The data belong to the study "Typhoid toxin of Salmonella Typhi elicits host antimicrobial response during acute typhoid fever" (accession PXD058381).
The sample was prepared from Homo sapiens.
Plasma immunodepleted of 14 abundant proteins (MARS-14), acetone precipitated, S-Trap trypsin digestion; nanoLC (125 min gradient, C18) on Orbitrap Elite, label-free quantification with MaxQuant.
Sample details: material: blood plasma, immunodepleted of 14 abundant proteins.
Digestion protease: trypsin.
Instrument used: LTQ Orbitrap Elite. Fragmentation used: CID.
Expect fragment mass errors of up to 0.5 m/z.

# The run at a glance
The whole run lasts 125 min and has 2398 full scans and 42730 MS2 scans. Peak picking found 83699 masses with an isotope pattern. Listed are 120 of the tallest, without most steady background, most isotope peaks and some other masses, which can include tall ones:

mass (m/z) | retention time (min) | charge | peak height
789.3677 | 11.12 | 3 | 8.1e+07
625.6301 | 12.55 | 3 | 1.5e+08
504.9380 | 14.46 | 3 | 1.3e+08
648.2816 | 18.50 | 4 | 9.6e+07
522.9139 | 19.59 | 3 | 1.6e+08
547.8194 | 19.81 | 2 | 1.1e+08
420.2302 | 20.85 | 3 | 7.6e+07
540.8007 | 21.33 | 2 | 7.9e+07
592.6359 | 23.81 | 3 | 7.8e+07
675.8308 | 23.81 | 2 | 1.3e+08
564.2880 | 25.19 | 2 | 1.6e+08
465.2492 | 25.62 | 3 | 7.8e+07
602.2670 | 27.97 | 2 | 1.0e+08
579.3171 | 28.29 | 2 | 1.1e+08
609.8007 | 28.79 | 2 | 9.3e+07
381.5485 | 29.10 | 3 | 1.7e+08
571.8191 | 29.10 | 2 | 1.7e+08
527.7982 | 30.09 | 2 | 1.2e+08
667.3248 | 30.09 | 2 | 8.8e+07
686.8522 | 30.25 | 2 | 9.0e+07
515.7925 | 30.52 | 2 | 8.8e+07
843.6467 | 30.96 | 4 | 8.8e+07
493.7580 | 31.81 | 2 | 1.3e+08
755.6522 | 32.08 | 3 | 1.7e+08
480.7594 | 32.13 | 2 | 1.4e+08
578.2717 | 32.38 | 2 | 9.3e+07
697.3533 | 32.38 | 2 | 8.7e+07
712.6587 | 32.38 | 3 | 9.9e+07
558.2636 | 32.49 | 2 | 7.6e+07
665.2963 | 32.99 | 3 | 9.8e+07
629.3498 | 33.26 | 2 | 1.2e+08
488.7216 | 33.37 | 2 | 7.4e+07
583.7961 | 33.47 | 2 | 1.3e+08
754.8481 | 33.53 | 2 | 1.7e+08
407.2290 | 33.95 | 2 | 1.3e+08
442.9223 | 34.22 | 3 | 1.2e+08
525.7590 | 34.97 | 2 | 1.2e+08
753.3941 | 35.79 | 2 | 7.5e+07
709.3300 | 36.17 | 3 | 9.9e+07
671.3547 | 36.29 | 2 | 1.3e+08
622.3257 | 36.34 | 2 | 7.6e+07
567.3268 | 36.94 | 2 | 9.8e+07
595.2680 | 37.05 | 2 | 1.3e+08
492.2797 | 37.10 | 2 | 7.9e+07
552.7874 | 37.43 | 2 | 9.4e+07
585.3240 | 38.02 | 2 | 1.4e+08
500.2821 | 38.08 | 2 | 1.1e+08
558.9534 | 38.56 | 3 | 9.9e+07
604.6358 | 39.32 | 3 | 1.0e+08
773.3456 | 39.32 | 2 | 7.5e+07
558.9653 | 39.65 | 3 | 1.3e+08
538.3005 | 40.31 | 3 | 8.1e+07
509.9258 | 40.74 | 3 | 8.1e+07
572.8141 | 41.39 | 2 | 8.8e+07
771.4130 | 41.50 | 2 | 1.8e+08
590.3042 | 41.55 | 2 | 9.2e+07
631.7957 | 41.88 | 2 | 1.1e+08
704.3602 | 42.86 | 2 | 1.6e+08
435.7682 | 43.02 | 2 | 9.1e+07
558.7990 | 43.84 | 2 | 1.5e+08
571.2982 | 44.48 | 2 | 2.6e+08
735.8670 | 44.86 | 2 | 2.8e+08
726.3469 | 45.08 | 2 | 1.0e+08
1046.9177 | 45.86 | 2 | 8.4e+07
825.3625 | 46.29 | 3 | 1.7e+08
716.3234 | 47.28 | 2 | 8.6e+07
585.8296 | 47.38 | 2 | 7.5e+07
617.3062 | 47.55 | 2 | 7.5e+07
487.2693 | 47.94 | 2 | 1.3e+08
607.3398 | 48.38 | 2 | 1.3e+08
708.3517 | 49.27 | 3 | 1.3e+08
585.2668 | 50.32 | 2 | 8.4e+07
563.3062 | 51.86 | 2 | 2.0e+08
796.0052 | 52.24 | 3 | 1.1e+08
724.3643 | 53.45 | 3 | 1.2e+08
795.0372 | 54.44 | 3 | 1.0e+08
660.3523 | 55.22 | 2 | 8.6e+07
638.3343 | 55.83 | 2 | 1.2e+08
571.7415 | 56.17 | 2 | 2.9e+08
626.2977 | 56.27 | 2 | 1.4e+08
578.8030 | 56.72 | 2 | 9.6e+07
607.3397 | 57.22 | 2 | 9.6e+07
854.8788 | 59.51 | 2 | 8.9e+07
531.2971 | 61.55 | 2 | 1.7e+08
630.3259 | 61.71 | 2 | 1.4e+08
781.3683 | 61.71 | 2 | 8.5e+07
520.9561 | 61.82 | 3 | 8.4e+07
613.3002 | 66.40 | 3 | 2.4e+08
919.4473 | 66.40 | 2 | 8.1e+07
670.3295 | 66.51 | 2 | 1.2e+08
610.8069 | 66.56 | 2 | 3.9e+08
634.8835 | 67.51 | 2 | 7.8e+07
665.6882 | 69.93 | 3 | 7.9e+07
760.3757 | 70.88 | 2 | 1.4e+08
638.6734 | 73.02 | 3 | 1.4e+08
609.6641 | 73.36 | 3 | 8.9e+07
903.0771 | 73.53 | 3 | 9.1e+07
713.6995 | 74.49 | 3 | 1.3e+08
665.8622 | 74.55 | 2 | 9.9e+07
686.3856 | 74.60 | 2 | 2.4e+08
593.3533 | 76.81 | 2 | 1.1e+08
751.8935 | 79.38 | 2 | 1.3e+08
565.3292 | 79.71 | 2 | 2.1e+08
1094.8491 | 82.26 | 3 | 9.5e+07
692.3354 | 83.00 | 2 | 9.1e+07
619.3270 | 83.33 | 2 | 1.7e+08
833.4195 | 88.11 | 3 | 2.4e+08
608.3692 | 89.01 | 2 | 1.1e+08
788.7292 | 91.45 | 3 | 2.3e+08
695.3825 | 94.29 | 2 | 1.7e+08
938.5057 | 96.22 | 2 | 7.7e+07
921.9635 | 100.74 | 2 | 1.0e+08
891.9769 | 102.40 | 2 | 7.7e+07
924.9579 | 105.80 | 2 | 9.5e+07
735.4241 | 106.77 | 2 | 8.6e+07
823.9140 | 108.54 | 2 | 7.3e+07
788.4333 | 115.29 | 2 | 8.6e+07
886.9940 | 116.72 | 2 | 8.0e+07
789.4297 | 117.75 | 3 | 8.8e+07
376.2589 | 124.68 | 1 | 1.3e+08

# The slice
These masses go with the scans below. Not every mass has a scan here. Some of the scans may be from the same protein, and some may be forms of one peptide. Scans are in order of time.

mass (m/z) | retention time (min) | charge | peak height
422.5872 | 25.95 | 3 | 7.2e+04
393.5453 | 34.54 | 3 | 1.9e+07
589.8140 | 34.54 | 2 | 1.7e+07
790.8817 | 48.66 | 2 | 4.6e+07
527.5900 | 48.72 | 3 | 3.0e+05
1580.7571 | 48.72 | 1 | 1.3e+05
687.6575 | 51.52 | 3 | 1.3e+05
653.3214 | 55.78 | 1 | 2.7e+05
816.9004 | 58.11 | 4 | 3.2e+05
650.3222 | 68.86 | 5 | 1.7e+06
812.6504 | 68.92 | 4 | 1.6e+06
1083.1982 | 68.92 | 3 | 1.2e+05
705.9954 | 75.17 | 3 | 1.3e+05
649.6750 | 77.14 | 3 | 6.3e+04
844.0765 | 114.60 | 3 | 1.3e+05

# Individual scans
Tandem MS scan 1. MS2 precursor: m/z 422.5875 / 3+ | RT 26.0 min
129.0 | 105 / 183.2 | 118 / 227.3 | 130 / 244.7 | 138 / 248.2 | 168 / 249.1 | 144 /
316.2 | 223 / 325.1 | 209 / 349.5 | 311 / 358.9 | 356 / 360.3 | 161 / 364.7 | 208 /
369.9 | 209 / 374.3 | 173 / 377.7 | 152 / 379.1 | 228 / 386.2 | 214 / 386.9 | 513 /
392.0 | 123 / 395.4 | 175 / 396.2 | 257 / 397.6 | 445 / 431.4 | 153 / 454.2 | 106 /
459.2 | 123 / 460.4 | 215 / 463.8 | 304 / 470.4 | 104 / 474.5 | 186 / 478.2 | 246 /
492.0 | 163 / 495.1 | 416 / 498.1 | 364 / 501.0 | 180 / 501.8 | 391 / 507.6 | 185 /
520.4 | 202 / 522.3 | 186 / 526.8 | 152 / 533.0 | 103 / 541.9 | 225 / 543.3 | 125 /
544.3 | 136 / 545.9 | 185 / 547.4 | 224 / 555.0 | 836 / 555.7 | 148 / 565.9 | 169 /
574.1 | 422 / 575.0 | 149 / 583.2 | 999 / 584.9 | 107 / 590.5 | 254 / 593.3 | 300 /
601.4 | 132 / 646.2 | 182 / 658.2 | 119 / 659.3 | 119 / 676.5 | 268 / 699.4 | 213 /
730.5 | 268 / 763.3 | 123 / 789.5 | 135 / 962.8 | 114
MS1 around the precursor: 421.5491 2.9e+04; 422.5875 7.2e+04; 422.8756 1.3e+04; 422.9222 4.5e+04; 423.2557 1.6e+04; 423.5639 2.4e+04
What each peak is: 248.2 y2 | 349.5 y3 | 590.5 y5 | 498.1 y8²⁺ | 583.2 y10²⁺ | 676.5 b6 | 789.5 b7 | 395.4 b7²⁺ | 460.4 y4-NH3
Putative IDs: {"TGLKEFLKTTK": 0.99}
Source protein: Apolipoprotein B-100 (APOB, P04114)

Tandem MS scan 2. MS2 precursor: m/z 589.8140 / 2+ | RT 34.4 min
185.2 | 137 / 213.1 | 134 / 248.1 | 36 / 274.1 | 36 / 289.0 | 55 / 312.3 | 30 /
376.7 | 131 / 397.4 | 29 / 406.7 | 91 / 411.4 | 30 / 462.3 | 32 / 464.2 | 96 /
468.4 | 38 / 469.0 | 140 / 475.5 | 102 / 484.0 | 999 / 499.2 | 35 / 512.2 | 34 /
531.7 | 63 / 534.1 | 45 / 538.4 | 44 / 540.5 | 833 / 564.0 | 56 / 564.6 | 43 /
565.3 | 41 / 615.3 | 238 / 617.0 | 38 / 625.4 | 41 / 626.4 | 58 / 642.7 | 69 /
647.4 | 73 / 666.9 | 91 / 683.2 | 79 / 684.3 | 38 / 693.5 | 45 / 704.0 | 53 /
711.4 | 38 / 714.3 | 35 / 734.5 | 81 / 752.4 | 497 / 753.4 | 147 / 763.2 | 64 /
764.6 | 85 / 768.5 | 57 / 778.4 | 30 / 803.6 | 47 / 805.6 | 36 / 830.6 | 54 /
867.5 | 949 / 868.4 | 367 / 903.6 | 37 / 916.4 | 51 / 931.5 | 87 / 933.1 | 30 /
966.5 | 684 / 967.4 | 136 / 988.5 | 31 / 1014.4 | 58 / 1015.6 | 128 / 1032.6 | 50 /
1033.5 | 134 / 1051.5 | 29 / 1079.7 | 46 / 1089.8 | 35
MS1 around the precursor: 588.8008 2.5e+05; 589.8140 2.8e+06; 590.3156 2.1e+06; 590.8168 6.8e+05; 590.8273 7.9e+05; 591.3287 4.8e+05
What each peak is: 248.1 y2 | 411.4 y3 | 468.4 y4 | 615.3 y5 | 752.4 y6 | 376.7 y6²⁺ | 867.5 y7 | 966.5 y8 | 484.0 y8²⁺ | 1079.7 y9 | 540.5 y9²⁺ | 213.1 b2 | 312.3 b3 | 711.4 b6 | 768.5 b7 | 931.5 b8 | 1032.6 b9 | 734.5 y6-H2O | 693.5 b6-H2O | 1014.4 b9-H2O | 185.2 a2 | 753.4 y6 iso1 | 868.4 y7 iso1 | 967.4 y8 iso1
Putative IDs: {"VLVDHFGYTK": 0.99}
Source protein: Apolipoprotein B-100 (APOB, P04114)

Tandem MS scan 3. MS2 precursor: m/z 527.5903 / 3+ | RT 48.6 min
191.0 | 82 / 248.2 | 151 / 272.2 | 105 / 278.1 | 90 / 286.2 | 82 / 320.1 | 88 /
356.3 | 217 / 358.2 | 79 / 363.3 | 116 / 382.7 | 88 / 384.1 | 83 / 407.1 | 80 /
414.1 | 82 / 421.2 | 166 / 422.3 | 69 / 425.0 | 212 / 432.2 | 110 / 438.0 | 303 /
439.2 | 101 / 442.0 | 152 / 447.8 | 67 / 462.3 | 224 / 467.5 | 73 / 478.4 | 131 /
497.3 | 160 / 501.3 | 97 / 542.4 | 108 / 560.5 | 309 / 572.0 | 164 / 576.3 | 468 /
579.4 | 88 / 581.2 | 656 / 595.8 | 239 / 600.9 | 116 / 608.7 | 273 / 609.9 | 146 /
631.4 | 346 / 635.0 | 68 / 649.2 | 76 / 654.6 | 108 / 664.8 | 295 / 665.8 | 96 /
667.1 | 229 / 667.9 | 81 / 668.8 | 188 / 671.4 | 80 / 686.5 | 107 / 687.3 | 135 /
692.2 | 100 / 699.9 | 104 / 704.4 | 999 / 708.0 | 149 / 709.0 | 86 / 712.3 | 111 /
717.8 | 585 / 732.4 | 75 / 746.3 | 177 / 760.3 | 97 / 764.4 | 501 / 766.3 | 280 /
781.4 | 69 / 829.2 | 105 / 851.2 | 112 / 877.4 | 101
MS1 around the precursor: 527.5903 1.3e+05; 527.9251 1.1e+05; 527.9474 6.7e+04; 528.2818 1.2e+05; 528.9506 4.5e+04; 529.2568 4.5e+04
What each peak is: 248.2 y2 | 363.3 y3 | 462.3 y4 | 576.3 y5 | 704.4 y6 | 581.2 y10²⁺ | 764.4 b8 | 382.7 b8²⁺ | 877.4 b9 | 560.5 b11²⁺ | 717.8 b14²⁺ | 687.3 y6-NH3 | 746.3 b8-H2O
Putative IDs: {"SGSSTASWIQNVDTK": 0.99}
Source protein: Apolipoprotein B-100 (APOB, P04114)

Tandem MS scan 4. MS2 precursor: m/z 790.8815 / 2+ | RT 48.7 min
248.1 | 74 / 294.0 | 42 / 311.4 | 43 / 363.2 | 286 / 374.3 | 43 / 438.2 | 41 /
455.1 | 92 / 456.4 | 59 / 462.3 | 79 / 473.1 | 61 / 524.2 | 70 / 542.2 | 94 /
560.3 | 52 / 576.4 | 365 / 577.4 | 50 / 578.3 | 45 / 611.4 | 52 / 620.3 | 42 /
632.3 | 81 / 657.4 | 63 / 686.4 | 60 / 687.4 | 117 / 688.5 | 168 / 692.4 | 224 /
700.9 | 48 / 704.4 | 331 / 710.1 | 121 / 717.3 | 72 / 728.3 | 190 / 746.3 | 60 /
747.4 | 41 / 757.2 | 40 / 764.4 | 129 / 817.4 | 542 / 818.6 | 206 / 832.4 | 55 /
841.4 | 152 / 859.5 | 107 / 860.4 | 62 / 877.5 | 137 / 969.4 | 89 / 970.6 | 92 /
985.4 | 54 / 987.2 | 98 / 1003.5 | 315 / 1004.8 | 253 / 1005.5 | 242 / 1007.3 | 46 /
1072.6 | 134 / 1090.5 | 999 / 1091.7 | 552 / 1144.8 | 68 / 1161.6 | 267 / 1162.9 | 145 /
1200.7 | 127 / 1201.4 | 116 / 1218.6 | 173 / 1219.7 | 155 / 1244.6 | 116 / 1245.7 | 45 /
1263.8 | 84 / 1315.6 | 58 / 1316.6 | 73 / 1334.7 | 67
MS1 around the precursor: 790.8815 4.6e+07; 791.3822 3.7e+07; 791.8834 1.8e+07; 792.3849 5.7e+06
The same neutral mass as scan 3, in a different charge state and at about the same time. Shared peaks include that scan's b8, b9, y2, y3, y4, y5 and y6.
What each peak is: 248.1 y2 | 363.2 y3 | 462.3 y4 | 576.4 y5 | 704.4 y6 | 817.4 y7 | 1003.5 y8 | 1090.5 y9 | 1161.6 y10 | 764.4 b8 | 877.5 b9 | 1005.5 b10 | 1218.6 b12 | 686.4 y6-H2O | 687.4 y6-NH3 | 1072.6 y9-H2O | 1244.6 y11-H2O | 710.1 y13-H2O²⁺ | 560.3 b7-H2O | 746.3 b8-H2O | 859.5 b9-H2O | 1315.6 b13-H2O | 1316.6 b13-NH3 | 577.4 y5 iso1 | 818.6 y7 iso1 | 1091.7 y9 iso1 | 1219.7 b12 iso1
Putative IDs: {"SGSSTASWIQNVDTK": 0.99}
Source protein: Apolipoprotein B-100 (APOB, P04114)

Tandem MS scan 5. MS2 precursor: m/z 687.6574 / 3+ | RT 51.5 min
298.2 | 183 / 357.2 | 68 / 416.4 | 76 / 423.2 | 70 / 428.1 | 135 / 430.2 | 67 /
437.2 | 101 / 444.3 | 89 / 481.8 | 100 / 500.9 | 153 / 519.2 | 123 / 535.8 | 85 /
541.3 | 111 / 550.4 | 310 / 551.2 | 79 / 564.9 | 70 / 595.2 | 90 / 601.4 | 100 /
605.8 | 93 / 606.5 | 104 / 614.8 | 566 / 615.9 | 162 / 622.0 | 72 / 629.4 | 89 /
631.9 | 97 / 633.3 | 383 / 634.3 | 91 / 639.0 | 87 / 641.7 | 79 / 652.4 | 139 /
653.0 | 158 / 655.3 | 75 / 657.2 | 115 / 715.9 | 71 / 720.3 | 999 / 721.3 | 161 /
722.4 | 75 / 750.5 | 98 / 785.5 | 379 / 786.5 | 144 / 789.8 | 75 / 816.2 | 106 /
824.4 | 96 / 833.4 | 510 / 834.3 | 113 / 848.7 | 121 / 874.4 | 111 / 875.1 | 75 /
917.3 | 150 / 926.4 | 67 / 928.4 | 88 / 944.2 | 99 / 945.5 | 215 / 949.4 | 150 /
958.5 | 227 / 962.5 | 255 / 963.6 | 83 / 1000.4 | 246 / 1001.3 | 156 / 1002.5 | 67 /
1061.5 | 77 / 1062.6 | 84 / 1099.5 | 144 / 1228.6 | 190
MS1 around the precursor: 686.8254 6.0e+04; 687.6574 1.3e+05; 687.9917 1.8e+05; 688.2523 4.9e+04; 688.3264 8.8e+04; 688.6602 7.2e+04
What each peak is: 519.2 y4 | 633.3 y5 | 720.3 y6 | 833.4 y7 | 962.5 y8 | 481.8 y8²⁺ | 1061.5 y9 | 595.2 y10²⁺ | 639.0 y11²⁺ | 848.7 y15²⁺ | 423.2 b4 | 657.2 b6 | 785.5 b7 | 1000.4 b9 | 500.9 b9²⁺ | 1099.5 b10 | 550.4 b10²⁺ | 1228.6 b11 | 614.8 b11²⁺ | 541.3 b10-H2O²⁺ | 605.8 b11-H2O²⁺ | 634.3 y5 iso1 | 721.3 y6 iso1 | 786.5 b7 iso1 | 834.3 y7 iso1 | 963.6 y8 iso1 | 1001.3 b9 iso1
Putative IDs: {"[Formyl]-IHSGSFQSQVELSNDQEK": 0.80, "IHS[Formyl]GSFQSQVELSNDQEK": 0.05}
The peaks do not settle the modification site.
Source protein: Apolipoprotein B-100 (APOB, P04114)

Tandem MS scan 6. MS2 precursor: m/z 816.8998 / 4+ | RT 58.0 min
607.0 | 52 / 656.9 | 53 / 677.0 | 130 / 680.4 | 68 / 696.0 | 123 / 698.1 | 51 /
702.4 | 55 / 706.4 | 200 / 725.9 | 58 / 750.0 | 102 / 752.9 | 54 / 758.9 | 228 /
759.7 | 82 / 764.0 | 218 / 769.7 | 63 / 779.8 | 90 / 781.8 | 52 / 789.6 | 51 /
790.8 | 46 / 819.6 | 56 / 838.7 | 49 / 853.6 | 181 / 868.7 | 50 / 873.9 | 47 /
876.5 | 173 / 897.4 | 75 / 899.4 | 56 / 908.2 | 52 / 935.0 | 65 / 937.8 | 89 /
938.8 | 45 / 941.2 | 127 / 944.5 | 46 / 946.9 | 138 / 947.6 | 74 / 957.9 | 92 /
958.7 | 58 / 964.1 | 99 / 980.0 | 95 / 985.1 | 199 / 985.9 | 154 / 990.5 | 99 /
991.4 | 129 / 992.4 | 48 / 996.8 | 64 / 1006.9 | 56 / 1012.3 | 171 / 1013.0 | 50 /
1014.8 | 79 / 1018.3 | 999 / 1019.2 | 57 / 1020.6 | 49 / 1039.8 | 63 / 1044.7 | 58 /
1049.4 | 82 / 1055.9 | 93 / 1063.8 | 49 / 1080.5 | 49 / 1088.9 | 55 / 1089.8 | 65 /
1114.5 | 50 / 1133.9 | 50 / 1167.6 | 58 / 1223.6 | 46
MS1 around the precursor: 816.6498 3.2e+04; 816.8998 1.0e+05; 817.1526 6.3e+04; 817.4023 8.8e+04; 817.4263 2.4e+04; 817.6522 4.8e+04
What each peak is: 706.4 y6 | 876.5 y8 | 990.5 y9 | 937.8 y16²⁺ | 985.1 y25³⁺ | 696.0 b12²⁺ | 758.9 b19³⁺ | 853.6 b22³⁺ | 964.1 b25³⁺
Putative IDs: {"VLVDHFGYTKDDKHEQDM[Oxidation]VNGIMLSVEK via the M+1 peak": 0.60, "VLVDHFGYTKDDKHEQDM[Oxidation]VN[Deamidated]GIMLSVEK": 0.25}
Source protein: Apolipoprotein B-100 (APOB, P04114)

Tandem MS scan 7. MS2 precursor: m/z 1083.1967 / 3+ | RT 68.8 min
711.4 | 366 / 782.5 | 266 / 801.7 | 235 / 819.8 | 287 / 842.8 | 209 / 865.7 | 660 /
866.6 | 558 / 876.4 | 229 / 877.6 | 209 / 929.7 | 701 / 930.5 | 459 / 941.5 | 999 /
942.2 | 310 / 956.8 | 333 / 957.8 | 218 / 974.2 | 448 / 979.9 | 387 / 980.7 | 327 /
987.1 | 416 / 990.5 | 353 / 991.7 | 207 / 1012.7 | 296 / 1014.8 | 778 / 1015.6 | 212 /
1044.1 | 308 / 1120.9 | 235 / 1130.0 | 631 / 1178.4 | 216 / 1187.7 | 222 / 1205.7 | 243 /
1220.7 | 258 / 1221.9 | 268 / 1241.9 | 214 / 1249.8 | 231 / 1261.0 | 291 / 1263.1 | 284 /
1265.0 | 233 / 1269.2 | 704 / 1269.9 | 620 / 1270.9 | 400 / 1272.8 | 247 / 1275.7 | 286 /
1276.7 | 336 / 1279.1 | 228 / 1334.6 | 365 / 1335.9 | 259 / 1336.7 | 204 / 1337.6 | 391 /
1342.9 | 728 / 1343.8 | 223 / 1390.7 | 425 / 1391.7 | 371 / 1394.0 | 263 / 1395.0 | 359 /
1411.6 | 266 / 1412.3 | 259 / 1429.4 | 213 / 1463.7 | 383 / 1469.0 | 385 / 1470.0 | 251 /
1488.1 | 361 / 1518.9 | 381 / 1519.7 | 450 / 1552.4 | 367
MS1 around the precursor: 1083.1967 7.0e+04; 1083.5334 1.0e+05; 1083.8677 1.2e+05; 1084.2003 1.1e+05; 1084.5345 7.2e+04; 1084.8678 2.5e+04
What each peak is: 876.4 y8 | 990.5 y9 | 1220.7 y11 | 1335.9 y12 | 1463.7 y13 | 865.7 y15²⁺ | 987.1 y17²⁺ | 1269.2 y22²⁺ | 1342.9 y23²⁺ | 1411.6 y24²⁺ | 941.5 y24³⁺ | 1469.0 y25²⁺ | 979.9 y25³⁺ | 1012.7 y26³⁺ | 711.4 b6 | 1275.7 b11 | 1390.7 b12 | 956.8 b16²⁺ | 1014.8 b17²⁺ | 1130.0 b19²⁺ | 1337.6 b23²⁺ | 1394.0 b24²⁺ | 929.7 y16²⁺ or b24³⁺ | 991.7 y9 iso1 | 1391.7 b12 iso1
Putative IDs: {"VLVDHFGYTKDDKHEQDMVNGIMLSVEK": 0.99}
Source protein: Apolipoprotein B-100 (APOB, P04114)

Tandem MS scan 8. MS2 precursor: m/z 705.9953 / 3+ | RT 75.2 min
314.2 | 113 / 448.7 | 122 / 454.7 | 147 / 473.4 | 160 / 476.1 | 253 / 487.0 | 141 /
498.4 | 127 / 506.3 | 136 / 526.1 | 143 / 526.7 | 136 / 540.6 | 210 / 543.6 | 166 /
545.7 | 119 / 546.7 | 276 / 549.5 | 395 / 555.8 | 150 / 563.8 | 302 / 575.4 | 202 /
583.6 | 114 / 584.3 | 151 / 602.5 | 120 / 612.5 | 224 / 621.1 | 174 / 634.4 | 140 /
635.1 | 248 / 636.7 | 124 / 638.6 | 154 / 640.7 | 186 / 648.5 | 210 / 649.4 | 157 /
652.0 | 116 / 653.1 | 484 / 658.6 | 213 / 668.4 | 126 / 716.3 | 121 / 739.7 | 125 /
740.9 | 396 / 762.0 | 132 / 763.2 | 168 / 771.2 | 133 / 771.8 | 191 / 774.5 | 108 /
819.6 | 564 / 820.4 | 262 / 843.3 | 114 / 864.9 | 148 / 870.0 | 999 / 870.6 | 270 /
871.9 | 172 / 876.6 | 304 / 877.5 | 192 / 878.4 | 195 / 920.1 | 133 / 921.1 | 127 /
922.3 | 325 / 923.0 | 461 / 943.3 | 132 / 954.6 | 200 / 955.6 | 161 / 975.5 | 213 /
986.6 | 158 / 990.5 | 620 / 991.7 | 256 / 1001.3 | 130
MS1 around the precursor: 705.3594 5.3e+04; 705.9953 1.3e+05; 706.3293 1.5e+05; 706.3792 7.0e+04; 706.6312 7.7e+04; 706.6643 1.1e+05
Relative to scan 7, the neutral mass is about 1131.60 Da lighter. The peaks in common include scan 7's y8 and y9. Shifted by that mass, divided by the ion's charge: scan 7's b19²⁺ to 563.8 (b9²⁺ here).
What each peak is: 575.4 y5 | 819.6 y7 | 876.6 y8 | 990.5 y9 | 545.7 y10²⁺ | 668.4 y12²⁺ | 563.8 b9²⁺ | 621.1 b10²⁺ | 506.3 b4-H2O | 878.4 b7-H2O | 877.5 y8 iso1 | 991.7 y9 iso1
Putative IDs: {"[Formyl]-DDKHEQDMVNGIMLSVEK": 0.85}
Source protein: Apolipoprotein B-100 (APOB, P04114)

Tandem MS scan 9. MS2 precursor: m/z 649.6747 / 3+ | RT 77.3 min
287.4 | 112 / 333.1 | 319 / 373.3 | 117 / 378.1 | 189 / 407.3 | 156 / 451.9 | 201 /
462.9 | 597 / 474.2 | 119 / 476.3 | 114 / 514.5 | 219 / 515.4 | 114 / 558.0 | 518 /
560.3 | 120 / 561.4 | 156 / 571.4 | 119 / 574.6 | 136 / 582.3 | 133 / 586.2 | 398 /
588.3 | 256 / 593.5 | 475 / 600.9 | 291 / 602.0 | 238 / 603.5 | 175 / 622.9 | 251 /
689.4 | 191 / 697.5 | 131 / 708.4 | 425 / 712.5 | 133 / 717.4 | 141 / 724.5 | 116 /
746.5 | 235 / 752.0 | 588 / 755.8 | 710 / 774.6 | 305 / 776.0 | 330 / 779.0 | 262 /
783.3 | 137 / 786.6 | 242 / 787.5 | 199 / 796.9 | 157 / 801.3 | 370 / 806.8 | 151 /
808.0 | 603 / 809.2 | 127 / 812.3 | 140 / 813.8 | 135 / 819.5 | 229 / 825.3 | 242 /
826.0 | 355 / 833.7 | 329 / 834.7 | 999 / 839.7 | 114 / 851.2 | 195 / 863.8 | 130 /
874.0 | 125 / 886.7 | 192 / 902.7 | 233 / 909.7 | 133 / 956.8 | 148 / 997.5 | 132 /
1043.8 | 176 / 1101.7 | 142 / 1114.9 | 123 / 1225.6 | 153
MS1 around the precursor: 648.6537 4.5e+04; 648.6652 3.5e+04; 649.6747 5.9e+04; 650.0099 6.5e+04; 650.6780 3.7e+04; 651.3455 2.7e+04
What each peak is: 333.1 y3 | 560.3 y5 | 746.5 y6 | 833.7 y7 | 708.4 y13²⁺ | 752.0 y14²⁺ | 1043.8 b10 | 1114.9 b11 | 558.0 b11²⁺ | 808.0 b15²⁺ | 514.5 b5-H2O
Putative IDs: {"ALFLSPSAQQASWQVSAR": 0.99}
Source protein: Apolipoprotein B-100 (APOB, P04114)

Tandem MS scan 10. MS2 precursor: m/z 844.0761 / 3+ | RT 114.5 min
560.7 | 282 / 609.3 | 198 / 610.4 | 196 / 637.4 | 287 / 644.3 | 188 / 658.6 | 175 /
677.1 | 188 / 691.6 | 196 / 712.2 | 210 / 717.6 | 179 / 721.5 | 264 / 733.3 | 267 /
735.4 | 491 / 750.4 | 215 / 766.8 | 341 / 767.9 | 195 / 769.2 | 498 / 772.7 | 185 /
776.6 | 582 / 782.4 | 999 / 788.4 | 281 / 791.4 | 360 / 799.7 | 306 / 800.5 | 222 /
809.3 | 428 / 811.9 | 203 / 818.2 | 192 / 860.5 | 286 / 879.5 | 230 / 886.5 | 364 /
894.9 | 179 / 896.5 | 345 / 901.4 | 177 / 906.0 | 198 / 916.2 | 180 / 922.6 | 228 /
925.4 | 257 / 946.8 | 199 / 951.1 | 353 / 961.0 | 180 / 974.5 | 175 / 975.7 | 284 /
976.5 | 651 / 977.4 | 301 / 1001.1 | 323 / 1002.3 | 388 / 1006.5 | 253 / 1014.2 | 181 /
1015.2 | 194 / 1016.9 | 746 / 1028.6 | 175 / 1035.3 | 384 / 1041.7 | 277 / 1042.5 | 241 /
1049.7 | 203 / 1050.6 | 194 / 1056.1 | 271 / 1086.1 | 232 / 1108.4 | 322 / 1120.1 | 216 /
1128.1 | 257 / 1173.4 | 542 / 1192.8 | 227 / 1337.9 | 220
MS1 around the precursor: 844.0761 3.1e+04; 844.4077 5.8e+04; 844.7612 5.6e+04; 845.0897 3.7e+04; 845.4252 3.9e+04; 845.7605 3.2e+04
What each peak is: 788.4 y7 | 976.5 y9 | 818.2 y15²⁺ | 961.0 y18²⁺ | 1108.4 y20²⁺ | 896.5 b8 | 1192.8 b22²⁺ | 750.4 b7-H2O | 879.5 b8-NH3 | 1041.7 b19-H2O²⁺ | 769.2 b14-H2O²⁺ or y14²⁺ | 977.4 y9 iso1
Putative IDs: {"N[Deamidated]SLFFSAQPFEITASTNNEGNLK": 0.55, "NSLFFSAQ[Deamidated]PFEITASTNNEGNLK": 0.20}
The peaks do not settle the modification site.
Source protein: Apolipoprotein B-100 (APOB, P04114), if the peptide is right

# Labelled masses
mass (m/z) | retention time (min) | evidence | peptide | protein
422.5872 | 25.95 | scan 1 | TGLKEFLKTTK | APOB
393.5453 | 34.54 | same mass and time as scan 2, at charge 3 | VLVDHFGYTK | APOB
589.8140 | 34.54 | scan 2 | VLVDHFGYTK | APOB
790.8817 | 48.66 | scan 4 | SGSSTASWIQNVDTK | APOB
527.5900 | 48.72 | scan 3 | SGSSTASWIQNVDTK | APOB
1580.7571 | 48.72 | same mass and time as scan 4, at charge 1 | SGSSTASWIQNVDTK | APOB
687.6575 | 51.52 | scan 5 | [Formyl]-IHSGSFQSQVELSNDQEK (site uncertain) | APOB
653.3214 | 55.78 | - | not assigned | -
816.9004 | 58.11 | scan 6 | VLVDHFGYTKDDKHEQDM[Oxidation]VNGIMLSVEK via the M+1 peak (modification uncertain) | APOB
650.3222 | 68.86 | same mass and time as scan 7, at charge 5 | VLVDHFGYTKDDKHEQDMVNGIMLSVEK | APOB
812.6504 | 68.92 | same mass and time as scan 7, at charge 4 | VLVDHFGYTKDDKHEQDMVNGIMLSVEK | APOB
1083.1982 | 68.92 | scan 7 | VLVDHFGYTKDDKHEQDMVNGIMLSVEK | APOB
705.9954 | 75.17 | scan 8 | [Formyl]-DDKHEQDMVNGIMLSVEK | APOB
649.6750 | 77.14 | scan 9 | ALFLSPSAQQASWQVSAR | APOB
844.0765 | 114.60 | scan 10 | N[Deamidated]SLFFSAQPFEITASTNNEGNLK (uncertain) | APOB, if the peptide is right

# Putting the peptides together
- Scans 1, 2, 3, 4, 5, 6, 7, 8 and 9: 7 peptides of Apolipoprotein B-100 (APOB, P04114). These scans cover residues 733-760, 2241-2255, 3075-3092, 3156-3166 and 3639-3656 of its 4563 residues. Scan 10 may belong here too.